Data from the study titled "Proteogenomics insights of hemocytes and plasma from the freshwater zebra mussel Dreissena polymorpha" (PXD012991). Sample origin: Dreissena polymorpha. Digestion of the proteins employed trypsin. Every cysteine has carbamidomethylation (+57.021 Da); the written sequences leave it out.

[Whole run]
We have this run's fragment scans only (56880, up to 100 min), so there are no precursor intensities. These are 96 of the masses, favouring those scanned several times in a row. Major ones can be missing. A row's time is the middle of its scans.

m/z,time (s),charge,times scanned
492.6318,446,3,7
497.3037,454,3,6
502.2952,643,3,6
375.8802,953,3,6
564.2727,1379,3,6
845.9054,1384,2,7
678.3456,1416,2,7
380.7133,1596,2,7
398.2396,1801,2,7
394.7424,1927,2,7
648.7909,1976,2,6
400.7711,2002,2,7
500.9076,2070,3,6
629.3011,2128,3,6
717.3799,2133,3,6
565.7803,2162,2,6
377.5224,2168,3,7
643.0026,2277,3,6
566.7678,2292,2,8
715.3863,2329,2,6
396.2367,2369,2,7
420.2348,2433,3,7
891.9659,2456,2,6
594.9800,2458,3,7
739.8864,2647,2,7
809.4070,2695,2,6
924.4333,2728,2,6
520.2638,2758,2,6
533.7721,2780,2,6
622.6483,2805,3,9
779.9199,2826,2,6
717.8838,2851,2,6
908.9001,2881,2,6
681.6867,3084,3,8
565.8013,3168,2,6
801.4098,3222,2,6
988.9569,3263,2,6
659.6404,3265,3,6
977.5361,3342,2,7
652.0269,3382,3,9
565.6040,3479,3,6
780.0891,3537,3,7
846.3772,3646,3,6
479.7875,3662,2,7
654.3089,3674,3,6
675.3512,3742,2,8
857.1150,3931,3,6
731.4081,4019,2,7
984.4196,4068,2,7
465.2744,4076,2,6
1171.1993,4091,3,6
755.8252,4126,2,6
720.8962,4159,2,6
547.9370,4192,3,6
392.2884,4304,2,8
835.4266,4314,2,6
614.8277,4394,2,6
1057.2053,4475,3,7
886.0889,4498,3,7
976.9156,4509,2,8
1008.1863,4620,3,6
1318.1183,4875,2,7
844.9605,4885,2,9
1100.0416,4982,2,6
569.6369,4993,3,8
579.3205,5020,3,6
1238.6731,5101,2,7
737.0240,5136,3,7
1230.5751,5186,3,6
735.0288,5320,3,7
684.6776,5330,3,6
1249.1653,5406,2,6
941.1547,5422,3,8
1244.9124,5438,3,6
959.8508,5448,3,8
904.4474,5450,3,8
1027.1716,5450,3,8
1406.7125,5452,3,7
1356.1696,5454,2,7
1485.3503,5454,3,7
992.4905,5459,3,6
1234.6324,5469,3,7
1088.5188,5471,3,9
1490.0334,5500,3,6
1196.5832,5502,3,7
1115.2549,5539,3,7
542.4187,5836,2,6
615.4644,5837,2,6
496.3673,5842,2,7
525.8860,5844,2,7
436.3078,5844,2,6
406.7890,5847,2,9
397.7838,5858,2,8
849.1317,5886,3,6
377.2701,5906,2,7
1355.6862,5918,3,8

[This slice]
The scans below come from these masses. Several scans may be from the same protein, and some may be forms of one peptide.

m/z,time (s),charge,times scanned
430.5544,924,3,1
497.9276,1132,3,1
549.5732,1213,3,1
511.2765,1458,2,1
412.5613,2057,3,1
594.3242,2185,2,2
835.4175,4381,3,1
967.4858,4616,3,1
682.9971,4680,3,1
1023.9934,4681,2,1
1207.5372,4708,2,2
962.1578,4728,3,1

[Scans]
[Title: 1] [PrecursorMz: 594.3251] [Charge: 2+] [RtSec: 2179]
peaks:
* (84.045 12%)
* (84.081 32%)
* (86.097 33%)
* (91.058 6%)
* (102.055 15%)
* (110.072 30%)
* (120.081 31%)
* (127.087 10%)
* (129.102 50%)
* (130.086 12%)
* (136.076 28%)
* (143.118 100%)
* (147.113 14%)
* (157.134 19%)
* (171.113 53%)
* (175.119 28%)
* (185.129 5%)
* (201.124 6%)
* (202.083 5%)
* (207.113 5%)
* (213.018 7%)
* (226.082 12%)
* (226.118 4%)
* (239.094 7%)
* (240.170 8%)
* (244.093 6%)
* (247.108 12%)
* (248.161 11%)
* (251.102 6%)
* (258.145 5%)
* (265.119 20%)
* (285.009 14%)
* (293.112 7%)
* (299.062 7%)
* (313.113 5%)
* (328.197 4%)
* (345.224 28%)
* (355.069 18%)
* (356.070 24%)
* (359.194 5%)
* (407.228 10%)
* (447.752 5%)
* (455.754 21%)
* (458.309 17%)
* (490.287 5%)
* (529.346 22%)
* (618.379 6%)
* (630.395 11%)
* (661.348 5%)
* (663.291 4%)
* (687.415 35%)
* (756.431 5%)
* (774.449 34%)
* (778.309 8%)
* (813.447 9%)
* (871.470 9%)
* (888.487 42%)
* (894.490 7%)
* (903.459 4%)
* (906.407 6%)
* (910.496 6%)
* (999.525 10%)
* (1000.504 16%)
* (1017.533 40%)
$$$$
Fragment annotation:
175.119: y_1 +R
345.224: y_3 +GI
458.309: y_4 +I
529.346: y_5 +A
630.395: y_6 +T
687.415: y_7 +G
774.449: y_8 +S
888.487: y_9 +N
1017.533: y_10 +E
171.113: b_2 +AV
328.197: y_3-17
756.431: y_8-18
871.470: y_9-17
999.525: y_10-18
1000.504: y_10-17
143.118: a_2
157.134: int AI-28
185.129: int AI
202.083: int NS
226.082: int EN-18
244.093: int EN
84.045: imm. E-18
86.097: imm. L/I
102.055: imm. E
ID: AVENSGTAIGIR (confidence 0.99)
Protein: Proteasome subunit alpha type (DPMN_084568, A0A9D3YB09)

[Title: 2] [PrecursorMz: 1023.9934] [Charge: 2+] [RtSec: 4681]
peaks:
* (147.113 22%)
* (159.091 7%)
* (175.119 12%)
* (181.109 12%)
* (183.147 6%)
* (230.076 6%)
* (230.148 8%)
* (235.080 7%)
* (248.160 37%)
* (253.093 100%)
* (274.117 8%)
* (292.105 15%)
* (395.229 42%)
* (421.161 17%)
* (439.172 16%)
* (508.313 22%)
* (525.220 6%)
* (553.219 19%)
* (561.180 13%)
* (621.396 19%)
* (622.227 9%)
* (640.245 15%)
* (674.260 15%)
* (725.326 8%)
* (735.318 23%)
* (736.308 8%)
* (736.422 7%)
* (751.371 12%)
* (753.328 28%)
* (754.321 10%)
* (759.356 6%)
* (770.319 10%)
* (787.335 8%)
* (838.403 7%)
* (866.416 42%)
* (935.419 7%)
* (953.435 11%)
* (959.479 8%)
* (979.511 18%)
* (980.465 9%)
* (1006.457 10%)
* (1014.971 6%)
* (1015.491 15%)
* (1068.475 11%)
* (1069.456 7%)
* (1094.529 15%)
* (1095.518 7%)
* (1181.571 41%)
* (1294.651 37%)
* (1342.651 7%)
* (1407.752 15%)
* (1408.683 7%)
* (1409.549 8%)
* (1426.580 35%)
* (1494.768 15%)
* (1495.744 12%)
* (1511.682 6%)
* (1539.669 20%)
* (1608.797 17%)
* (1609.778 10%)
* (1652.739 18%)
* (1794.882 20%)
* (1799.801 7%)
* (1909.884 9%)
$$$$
Fragment annotation:
147.113: y_1 +K
248.160: y_2 +T
395.229: y_3 +F
508.313: y_4 +L
621.396: y_5 +L
736.422: y_6 +D
979.511: y_8 +NE
1094.529: y_9 +D
1181.571: y_10 +S
1294.651: y_11 +L
1407.752: y_12 +L
1494.768: y_13 +S
1608.797: y_14 +N
1794.882: y_15 +W
1909.884: y_16 +D
253.093: b_2 +HD
439.172: b_3 +W
553.219: b_4 +N
640.245: b_5 +S
753.328: b_6 +L
866.416: b_7 +L
953.435: b_8 +S
1068.475: b_9 +D
1426.580: b_12 +NED
1539.669: b_13 +L
1652.739: b_14 +L
1799.801: b_15 +F
230.148: y_2-18
235.080: b_2-18
421.161: b_3-18
622.227: b_5-18
735.318: b_6-18
736.308: b_6-17
935.419: b_8-18
1409.549: b_12-17
525.220: a_4
1511.682: a_13
1014.971: prec-18^2
1015.491: prec-17^2
230.076: int DN
159.091: imm. W
ID: HDWNSLLSDNEDLLFTK (confidence 0.99)
Protein: Uncharacterized protein (DPMN_041224, A0A9D4CWU0)

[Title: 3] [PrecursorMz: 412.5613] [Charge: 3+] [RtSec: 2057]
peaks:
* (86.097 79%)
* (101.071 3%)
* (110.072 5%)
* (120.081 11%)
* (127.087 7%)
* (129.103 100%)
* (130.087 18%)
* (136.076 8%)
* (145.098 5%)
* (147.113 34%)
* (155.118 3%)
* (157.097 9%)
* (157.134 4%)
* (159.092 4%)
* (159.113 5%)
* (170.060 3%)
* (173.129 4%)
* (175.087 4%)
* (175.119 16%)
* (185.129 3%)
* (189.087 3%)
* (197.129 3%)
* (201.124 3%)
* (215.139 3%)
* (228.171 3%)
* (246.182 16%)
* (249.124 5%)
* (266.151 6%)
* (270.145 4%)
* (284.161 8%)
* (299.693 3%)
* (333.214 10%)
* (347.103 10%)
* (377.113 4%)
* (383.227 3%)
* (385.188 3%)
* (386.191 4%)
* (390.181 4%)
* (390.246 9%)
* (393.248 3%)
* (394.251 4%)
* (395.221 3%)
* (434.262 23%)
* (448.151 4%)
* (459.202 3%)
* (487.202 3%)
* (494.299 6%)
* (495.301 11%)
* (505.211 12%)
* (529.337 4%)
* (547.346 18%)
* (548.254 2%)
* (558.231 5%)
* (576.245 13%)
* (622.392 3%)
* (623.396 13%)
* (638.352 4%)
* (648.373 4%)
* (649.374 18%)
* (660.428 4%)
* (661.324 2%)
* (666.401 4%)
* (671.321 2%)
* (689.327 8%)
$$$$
Fragment annotation:
147.113: y_1 +K
246.182: y_2 +V
333.214: y_3 +S
434.262: y_4 +T
547.346: y_5 +L
660.428: y_6 +L
390.181: b_3 +KTC
505.211: b_4 +D
576.245: b_5 +A
689.327: b_6 +L
129.103: y_1-18
130.087: y_1-17
228.171: y_2-18
529.337: y_5-18
487.202: b_4-18
558.231: b_5-18
671.321: b_6-18
548.254: a_5
157.134: int AL-28
185.129: int AL
189.087: int TS
197.129: int LT-18
215.139: int LT
347.103: int CDA
377.113: int TCD
448.151: int TCDA
86.097: imm. L/I
ID: KTCDALLTSVK (confidence 0.99)
Protein: proton-translocating NAD(P)(+) transhydrogenase (DPMN_022561, A0A9D4SBT4)

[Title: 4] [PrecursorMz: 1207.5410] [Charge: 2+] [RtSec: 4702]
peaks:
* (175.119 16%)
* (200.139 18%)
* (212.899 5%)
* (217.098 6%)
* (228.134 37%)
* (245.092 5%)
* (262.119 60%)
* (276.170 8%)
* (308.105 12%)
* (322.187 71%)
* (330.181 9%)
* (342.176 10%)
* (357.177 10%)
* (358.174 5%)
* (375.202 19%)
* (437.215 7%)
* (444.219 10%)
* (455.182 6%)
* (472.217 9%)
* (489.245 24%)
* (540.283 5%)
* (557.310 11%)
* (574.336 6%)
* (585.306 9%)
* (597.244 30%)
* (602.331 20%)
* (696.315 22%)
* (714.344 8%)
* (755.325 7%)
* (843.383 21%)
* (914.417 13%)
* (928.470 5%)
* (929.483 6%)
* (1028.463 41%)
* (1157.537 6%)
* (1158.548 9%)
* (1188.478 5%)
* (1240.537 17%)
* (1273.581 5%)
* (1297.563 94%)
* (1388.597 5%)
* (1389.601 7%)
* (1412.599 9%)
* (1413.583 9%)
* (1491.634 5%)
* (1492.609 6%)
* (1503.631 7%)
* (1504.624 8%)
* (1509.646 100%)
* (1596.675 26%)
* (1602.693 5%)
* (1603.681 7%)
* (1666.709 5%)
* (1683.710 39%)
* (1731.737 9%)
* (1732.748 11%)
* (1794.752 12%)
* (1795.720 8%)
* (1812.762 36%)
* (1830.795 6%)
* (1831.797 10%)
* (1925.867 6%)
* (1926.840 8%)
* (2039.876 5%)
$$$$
Fragment annotation: none made
ID: none found

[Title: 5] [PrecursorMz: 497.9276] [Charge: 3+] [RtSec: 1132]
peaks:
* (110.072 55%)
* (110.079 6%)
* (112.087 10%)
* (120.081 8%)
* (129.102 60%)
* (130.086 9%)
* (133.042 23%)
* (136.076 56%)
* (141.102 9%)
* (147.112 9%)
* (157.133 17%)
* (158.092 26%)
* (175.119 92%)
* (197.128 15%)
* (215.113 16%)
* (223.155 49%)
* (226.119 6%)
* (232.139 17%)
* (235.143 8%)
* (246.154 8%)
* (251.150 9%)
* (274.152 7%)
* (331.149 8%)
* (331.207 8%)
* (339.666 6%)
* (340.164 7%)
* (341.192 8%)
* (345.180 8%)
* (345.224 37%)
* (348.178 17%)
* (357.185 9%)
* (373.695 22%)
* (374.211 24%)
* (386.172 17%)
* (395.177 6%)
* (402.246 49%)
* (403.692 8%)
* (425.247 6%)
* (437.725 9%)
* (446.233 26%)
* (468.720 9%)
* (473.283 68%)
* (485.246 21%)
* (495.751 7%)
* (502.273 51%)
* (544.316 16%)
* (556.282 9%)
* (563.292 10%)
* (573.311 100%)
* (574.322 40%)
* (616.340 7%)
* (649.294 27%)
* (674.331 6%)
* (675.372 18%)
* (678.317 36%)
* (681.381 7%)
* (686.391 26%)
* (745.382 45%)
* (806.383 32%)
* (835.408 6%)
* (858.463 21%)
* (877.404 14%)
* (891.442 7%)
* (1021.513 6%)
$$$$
Fragment annotation:
175.119: y_1 +R
246.154: y_2 +A
374.211: y_3 +Q
502.273: y_4 +Q
573.311: y_5 +A
686.391: y_6 +L
563.292: b_4
678.317: b_5 +D
339.666: b_5^2
806.383: b_6 +Q
403.692: b_6^2
495.751: b_8^2 +LA
158.092: y_1-17
357.185: y_3-17
485.246: y_4-17
556.282: y_5-17
331.149: b_5-17^2
395.177: b_6-17^2
112.087: imm. R-17
136.076: imm. Y
ID: KRYDDQLAQQAR (confidence 0.99)
Protein: AAA+ ATPase domain-containing protein (DPMN_129490, A0A9D4JYB0)

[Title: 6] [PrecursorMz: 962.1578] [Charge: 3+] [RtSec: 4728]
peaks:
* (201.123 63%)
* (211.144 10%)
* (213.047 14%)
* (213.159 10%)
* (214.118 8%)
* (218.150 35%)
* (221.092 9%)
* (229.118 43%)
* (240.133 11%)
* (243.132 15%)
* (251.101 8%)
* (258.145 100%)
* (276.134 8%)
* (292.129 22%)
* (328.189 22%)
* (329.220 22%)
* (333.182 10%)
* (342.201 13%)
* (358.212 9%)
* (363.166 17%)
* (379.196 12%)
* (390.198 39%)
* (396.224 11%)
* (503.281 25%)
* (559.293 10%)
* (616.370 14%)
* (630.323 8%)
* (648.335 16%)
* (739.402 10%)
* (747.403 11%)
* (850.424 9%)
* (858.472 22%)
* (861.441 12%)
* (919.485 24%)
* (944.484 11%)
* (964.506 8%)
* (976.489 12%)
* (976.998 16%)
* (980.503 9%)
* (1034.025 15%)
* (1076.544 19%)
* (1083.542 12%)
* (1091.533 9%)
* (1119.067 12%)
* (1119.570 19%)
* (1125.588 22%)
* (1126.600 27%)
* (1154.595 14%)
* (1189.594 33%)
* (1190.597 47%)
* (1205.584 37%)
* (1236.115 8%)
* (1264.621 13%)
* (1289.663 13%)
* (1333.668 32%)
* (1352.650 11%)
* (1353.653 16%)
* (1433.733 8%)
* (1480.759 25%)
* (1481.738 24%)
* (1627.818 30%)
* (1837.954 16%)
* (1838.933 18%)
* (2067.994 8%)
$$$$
Fragment annotation:
218.150: y_2 +AK
333.182: y_3 +D
390.198: y_4 +G
503.281: y_5 +L
616.370: y_6 +L
747.403: y_7 +M
861.441: y_8 +N
1076.544: y_10 +NT
1205.584: y_11 +E
1333.668: y_12 +K
1480.759: y_13 +F
1627.818: y_14 +F
1837.954: y_16 +PI
919.485: y_16^2
976.489: y_17^2 +N
1034.025: y_18^2 +D
1083.542: y_19^2 +V
1119.067: y_20^2 +A
1154.595: y_21^2 +A
1236.115: y_22^2 +Y
1264.621: y_23^2 +G
201.123: b_2 +SL
258.145: b_3 +G
648.335: b_7
944.484: y_9-18
240.133: b_3-18
396.224: b_5-18
559.293: b_6-18
630.323: b_7-18
211.144: int PI
214.118: int GVG
221.092: int GY
292.129: int GYA
358.212: int PIF
363.166: int GYAA
976.998: y_17^2 M+1
1119.570: y_20^2 M+1
ID: SLGVGYAAVDNPIFFKENTNMLLGDAK (confidence 0.99)
Protein: proton-translocating NAD(P)(+) transhydrogenase (DPMN_022561, A0A9D4SBT4)

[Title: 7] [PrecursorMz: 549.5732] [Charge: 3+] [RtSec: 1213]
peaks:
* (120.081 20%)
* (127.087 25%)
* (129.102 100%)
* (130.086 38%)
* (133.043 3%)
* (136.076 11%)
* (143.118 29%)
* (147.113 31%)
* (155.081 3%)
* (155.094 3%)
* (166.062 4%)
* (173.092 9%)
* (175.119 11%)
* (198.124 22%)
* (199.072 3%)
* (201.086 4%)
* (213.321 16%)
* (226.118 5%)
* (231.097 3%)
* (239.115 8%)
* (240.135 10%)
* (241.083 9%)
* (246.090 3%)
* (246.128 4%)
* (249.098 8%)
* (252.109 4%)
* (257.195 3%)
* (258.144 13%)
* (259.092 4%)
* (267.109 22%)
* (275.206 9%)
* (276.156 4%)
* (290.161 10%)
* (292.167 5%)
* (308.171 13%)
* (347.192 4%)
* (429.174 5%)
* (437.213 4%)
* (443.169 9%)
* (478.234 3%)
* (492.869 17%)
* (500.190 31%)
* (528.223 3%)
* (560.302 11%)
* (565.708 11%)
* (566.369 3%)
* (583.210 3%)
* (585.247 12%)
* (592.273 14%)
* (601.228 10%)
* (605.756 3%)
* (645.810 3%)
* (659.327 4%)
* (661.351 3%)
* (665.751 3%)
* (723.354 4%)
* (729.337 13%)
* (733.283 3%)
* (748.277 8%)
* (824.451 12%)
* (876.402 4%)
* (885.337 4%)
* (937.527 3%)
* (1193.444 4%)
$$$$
Fragment annotation:
147.113: y_1 +K
276.156: y_2 +E
347.192: y_3 +A
478.234: y_4 +M
592.273: y_5 +N
729.337: y_6 +H
876.402: y_7 +F
605.756: y_10^2 +SCS
492.869: y_12^3 +HE
308.171: b_3 +AVH
437.213: b_4 +E
528.223: b_9^2
585.247: b_10^2 +N
129.102: y_1-18
130.086: y_1-17
258.144: y_2-18
290.161: b_3-18
143.118: a_2
120.081: imm. F
133.043: imm. C(cam)
ID: AVHESCSFHNMAEK (confidence 0.99)
Protein: Sulfotransferase domain-containing protein (DPMN_045902, A0A9D4I0C9)

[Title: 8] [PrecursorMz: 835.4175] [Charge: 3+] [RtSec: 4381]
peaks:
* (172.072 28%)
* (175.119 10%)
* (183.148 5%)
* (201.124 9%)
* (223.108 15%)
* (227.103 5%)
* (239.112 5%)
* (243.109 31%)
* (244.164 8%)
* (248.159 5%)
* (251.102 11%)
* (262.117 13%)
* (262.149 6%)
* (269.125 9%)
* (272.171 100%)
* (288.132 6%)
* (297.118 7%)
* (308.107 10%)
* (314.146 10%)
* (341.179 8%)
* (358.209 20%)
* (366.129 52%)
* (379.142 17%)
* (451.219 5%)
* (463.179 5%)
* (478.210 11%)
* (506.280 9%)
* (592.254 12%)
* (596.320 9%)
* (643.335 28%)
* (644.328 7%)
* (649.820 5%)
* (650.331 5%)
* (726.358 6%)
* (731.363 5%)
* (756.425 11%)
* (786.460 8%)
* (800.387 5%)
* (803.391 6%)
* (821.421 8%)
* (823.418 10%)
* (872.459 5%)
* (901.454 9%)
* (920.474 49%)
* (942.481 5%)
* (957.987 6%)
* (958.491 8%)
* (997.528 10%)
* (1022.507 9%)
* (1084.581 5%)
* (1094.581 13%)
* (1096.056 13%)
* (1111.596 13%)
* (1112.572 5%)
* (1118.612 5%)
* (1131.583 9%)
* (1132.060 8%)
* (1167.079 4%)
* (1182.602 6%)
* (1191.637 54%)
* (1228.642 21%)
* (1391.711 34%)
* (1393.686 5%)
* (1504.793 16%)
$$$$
Fragment annotation:
175.119: y_1 +R
262.149: y_2 +S
506.280: y_4 +MI
643.335: y_5 +H
756.425: y_6 +I
1084.581: y_9 +TNL
1228.642: y_11 +GS
1391.711: y_12 +Y
1504.793: y_13 +I
821.421: y_14^2 +H
957.987: y_17^2 +TAT
1022.507: y_18^2 +E
1096.056: y_19^2 +F
1131.583: y_20^2 +A
1167.079: y_21^2 +A
172.072: b_2 +GN
243.109: b_3 +A
314.146: b_4 +A
358.209: y_3-17
297.118: b_4-17
958.491: y_17^2 M+1
ID: GNAAFETATHIYGSTNLIHMISR (confidence 0.99)
Protein: Uncharacterized protein (DPMN_041224, A0A9D4CWU0)

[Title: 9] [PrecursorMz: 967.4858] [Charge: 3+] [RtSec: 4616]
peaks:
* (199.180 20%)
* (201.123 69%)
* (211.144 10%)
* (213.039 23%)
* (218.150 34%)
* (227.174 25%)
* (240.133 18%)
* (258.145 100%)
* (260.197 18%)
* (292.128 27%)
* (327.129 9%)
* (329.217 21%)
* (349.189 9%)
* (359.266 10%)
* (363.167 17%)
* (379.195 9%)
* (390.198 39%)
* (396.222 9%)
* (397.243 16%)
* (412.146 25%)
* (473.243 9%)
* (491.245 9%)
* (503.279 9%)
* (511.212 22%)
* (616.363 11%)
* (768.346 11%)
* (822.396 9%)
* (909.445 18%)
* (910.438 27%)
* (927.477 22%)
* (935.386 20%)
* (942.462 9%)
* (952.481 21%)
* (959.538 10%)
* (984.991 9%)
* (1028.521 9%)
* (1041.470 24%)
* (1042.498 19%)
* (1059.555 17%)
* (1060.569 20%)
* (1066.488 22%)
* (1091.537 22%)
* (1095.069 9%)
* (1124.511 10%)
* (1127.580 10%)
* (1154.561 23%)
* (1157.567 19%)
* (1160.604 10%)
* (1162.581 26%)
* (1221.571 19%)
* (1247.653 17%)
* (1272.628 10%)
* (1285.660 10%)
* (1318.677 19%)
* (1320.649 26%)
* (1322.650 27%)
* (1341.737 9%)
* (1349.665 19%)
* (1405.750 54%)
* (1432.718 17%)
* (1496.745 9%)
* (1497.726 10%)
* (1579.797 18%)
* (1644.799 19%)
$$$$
Compared with scan 6, this peptide measures about 15.98 Da heavier. The peaks in common include scan 6's b_2, b_3, y_2, y_4, y_5 and y_6. Moved by the same mass, divided by the ion's charge: scan 6's y_11 to 1221.571, y_12 to 1349.665, y_13 to 1496.745, y_16^2 to 927.477, y_19^2 to 1091.537.
Fragment annotation:
218.150: y_2 +AK
390.198: y_4 +GD
503.279: y_5 +L
616.363: y_6 +L
1221.571: y_11
1349.665: y_12 +K
1496.745: y_13 +F
822.396: y_14^2 +F
927.477: y_16^2 +PI
1091.537: y_19^2 +VDN
1162.581: y_21^2 +AA
1272.628: y_23^2 +GY
201.123: b_2 +SL
258.145: b_3 +G
240.133: b_3-18
396.222: b_5-18
292.128: int GYA
327.129: int DNP
363.167: int GYAA
ID: SLGVGYAAVDNPIFFKENTNM[+15.9949]LLGDAK (confidence 0.99)
Protein: proton-translocating NAD(P)(+) transhydrogenase (DPMN_022561, A0A9D4SBT4)

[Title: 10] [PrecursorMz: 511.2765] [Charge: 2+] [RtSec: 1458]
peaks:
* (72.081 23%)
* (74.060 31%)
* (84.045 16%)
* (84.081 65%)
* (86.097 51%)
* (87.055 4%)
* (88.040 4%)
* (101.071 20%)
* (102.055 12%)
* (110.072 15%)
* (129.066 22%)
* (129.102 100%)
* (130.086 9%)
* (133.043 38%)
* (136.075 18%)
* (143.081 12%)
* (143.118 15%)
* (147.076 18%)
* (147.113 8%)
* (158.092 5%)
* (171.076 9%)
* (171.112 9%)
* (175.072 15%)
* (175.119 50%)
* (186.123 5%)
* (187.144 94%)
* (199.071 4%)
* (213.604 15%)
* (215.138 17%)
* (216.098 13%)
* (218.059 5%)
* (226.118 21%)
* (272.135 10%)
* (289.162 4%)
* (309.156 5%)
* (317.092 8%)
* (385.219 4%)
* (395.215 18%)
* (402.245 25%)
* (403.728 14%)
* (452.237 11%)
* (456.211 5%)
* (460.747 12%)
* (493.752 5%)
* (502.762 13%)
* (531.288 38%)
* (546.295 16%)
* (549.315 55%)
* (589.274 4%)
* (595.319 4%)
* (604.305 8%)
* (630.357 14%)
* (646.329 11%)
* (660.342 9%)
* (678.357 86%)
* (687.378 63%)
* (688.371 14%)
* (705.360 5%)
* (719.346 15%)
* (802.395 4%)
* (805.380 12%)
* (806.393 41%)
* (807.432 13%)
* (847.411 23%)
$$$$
Fragment annotation:
175.119: y_1 +R
402.245: y_3 +NL
549.315: y_4 +F
678.357: y_5 +E
403.728: y_6^2 +K
460.747: y_7^2 +N
216.098: b_2 +TN
158.092: y_1-17
385.219: y_3-17
660.342: y_5-18
395.215: y_6-17^2
452.237: y_7-17^2
199.071: b_2-17
456.211: b_4-17
74.060: a_1
502.762: prec-17^2
84.045: imm. E-18
84.081: imm. K-17
86.097: imm. L/I
87.055: imm. N
102.055: imm. E
ID: TNKEFNLR (confidence 0.98)
Protein: Uncharacterized protein (DPMN_041224, A0A9D4CWU0)

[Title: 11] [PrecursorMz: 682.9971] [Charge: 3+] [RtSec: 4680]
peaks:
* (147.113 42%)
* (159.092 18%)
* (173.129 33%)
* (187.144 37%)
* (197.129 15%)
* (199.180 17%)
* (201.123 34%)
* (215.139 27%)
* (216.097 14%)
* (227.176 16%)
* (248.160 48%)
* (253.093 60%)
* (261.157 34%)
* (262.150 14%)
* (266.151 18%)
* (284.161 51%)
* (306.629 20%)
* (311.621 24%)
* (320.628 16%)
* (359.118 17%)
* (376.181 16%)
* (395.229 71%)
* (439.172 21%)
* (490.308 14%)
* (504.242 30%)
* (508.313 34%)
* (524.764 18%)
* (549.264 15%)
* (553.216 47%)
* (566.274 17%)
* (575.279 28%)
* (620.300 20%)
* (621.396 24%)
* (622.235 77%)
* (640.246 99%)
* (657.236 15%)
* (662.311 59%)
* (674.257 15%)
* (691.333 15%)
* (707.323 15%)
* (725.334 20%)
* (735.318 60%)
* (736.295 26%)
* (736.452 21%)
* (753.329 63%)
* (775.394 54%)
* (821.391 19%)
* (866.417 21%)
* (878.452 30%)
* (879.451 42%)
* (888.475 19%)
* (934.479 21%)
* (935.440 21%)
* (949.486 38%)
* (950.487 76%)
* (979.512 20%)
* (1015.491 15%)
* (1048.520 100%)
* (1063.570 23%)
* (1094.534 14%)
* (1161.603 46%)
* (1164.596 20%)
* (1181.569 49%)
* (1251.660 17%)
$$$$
The same neutral mass as scan 2, at another charge and at about the same time. Recurring here: scan 2's y_1, y_2, y_3, y_4, y_5, y_8, y_9 and y_10.
Fragment annotation:
147.113: y_1 +K
248.160: y_2 +T
395.229: y_3 +F
508.313: y_4 +L
621.396: y_5 +L
979.512: y_8 +NED
1094.534: y_9 +D
1181.569: y_10 +S
253.093: b_2 +HD
439.172: b_3 +W
553.216: b_4 +N
640.246: b_5 +S
320.628: b_5^2
753.329: b_6 +L
866.417: b_7 +L
622.235: b_5-18
311.621: b_5-18^2
735.318: b_6-18
935.440: b_8-18
725.334: a_6
173.129: int SL-28
199.180: int LL-28
201.123: int SL
227.176: int LL
359.118: int DNE
159.092: imm. W
ID: HDWNSLLSDNEDLLFTK (confidence 0.99)
Protein: Uncharacterized protein (DPMN_041224, A0A9D4CWU0)
Likely also present: IEWHPSALNILLSAGADNK, charge 3, m/z 683.70; its peaks: y_2 261.157, y_3 376.181, y_5 504.242, b_4 566.274, y_6 575.279, y_7 662.311, y_8 775.394, b_7 821.391, y_9 888.475, b_8 934.479, b_9 1048.520, b_10 1161.603

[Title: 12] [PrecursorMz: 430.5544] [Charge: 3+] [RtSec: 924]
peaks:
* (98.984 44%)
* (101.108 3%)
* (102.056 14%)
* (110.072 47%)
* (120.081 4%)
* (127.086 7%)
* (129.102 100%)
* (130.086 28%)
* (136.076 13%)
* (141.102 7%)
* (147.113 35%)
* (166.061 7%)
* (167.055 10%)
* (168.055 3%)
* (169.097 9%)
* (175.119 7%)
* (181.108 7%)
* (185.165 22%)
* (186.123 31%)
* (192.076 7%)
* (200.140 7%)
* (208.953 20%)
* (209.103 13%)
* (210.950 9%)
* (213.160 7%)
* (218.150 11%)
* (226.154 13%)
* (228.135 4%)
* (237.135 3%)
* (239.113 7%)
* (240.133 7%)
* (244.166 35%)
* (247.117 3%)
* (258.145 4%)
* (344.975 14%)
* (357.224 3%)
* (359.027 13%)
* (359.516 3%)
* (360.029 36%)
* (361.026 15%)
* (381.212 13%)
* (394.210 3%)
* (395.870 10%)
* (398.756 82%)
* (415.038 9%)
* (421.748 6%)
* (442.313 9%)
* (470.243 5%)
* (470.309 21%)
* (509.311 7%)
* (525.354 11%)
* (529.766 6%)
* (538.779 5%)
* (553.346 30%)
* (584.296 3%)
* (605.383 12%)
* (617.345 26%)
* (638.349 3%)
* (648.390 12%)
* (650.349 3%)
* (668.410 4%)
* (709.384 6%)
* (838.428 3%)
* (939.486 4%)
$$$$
Fragment annotation:
147.113: y_1 +K
218.150: y_2 +A
381.212: y_3 +Y
509.311: y_4 +K
638.349: y_5 +E
709.384: y_6 +A
838.428: y_7 +E
939.486: y_8 +T
470.243: y_8^2
538.779: y_9^2 +H
359.516: y_9^3
129.102: y_1-18
130.086: y_1-17
200.140: y_2-18
529.766: y_9-18^2
186.123: a_2
101.108: imm. K
102.056: imm. E
110.072: imm. H
136.076: imm. Y
ID: NVHTEAEKYAK (confidence 0.99)
Protein: Proteasome subunit alpha type (DPMN_084568, A0A9D3YB09)

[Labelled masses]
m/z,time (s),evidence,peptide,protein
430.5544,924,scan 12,NVHTEAEKYAK,Proteasome subunit alpha type (A0A9D3YB09)
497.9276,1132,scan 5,KRYDDQLAQQAR,AAA+ ATPase domain-containing protein (A0A9D4JYB0)
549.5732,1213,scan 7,AVHESCSFHNMAEK,Sulfotransferase domain-containing protein (A0A9D4I0C9)
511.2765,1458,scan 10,TNKEFNLR,Uncharacterized protein (A0A9D4CWU0)
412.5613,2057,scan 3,KTCDALLTSVK,proton-translocating NAD(P)(+) transhydrogenase (A0A9D4SBT4)
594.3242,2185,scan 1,AVENSGTAIGIR,Proteasome subunit alpha type (A0A9D3YB09)
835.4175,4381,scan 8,GNAAFETATHIYGSTNLIHMISR,Uncharacterized protein (A0A9D4CWU0)
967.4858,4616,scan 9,SLGVGYAAVDNPIFFKENTNM[+15.9949]LLGDAK,proton-translocating NAD(P)(+) transhydrogenase (A0A9D4SBT4)
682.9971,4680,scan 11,HDWNSLLSDNEDLLFTK,Uncharacterized protein (A0A9D4CWU0)
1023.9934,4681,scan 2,HDWNSLLSDNEDLLFTK,Uncharacterized protein (A0A9D4CWU0)
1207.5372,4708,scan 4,unknown,-
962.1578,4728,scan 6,SLGVGYAAVDNPIFFKENTNMLLGDAK,proton-translocating NAD(P)(+) transhydrogenase (A0A9D4SBT4)

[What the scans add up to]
- Scans 1 and 12: 2 peptides of Proteasome subunit alpha type (DPMN_084568, A0A9D3YB09). These scans cover residues 30-41 and 231-241 of its 255 residues.
- Scans 2, 8, 10 and 11: 3 peptides of Uncharacterized protein (DPMN_041224, A0A9D4CWU0). These scans cover residues 80-104 and 213-235 of its 250 residues.
- Scans 3, 6 and 9: 2 peptides of proton-translocating NAD(P)(+) transhydrogenase (DPMN_022561, A0A9D4SBT4). These scans cover residues 139-176 of its 181 residues.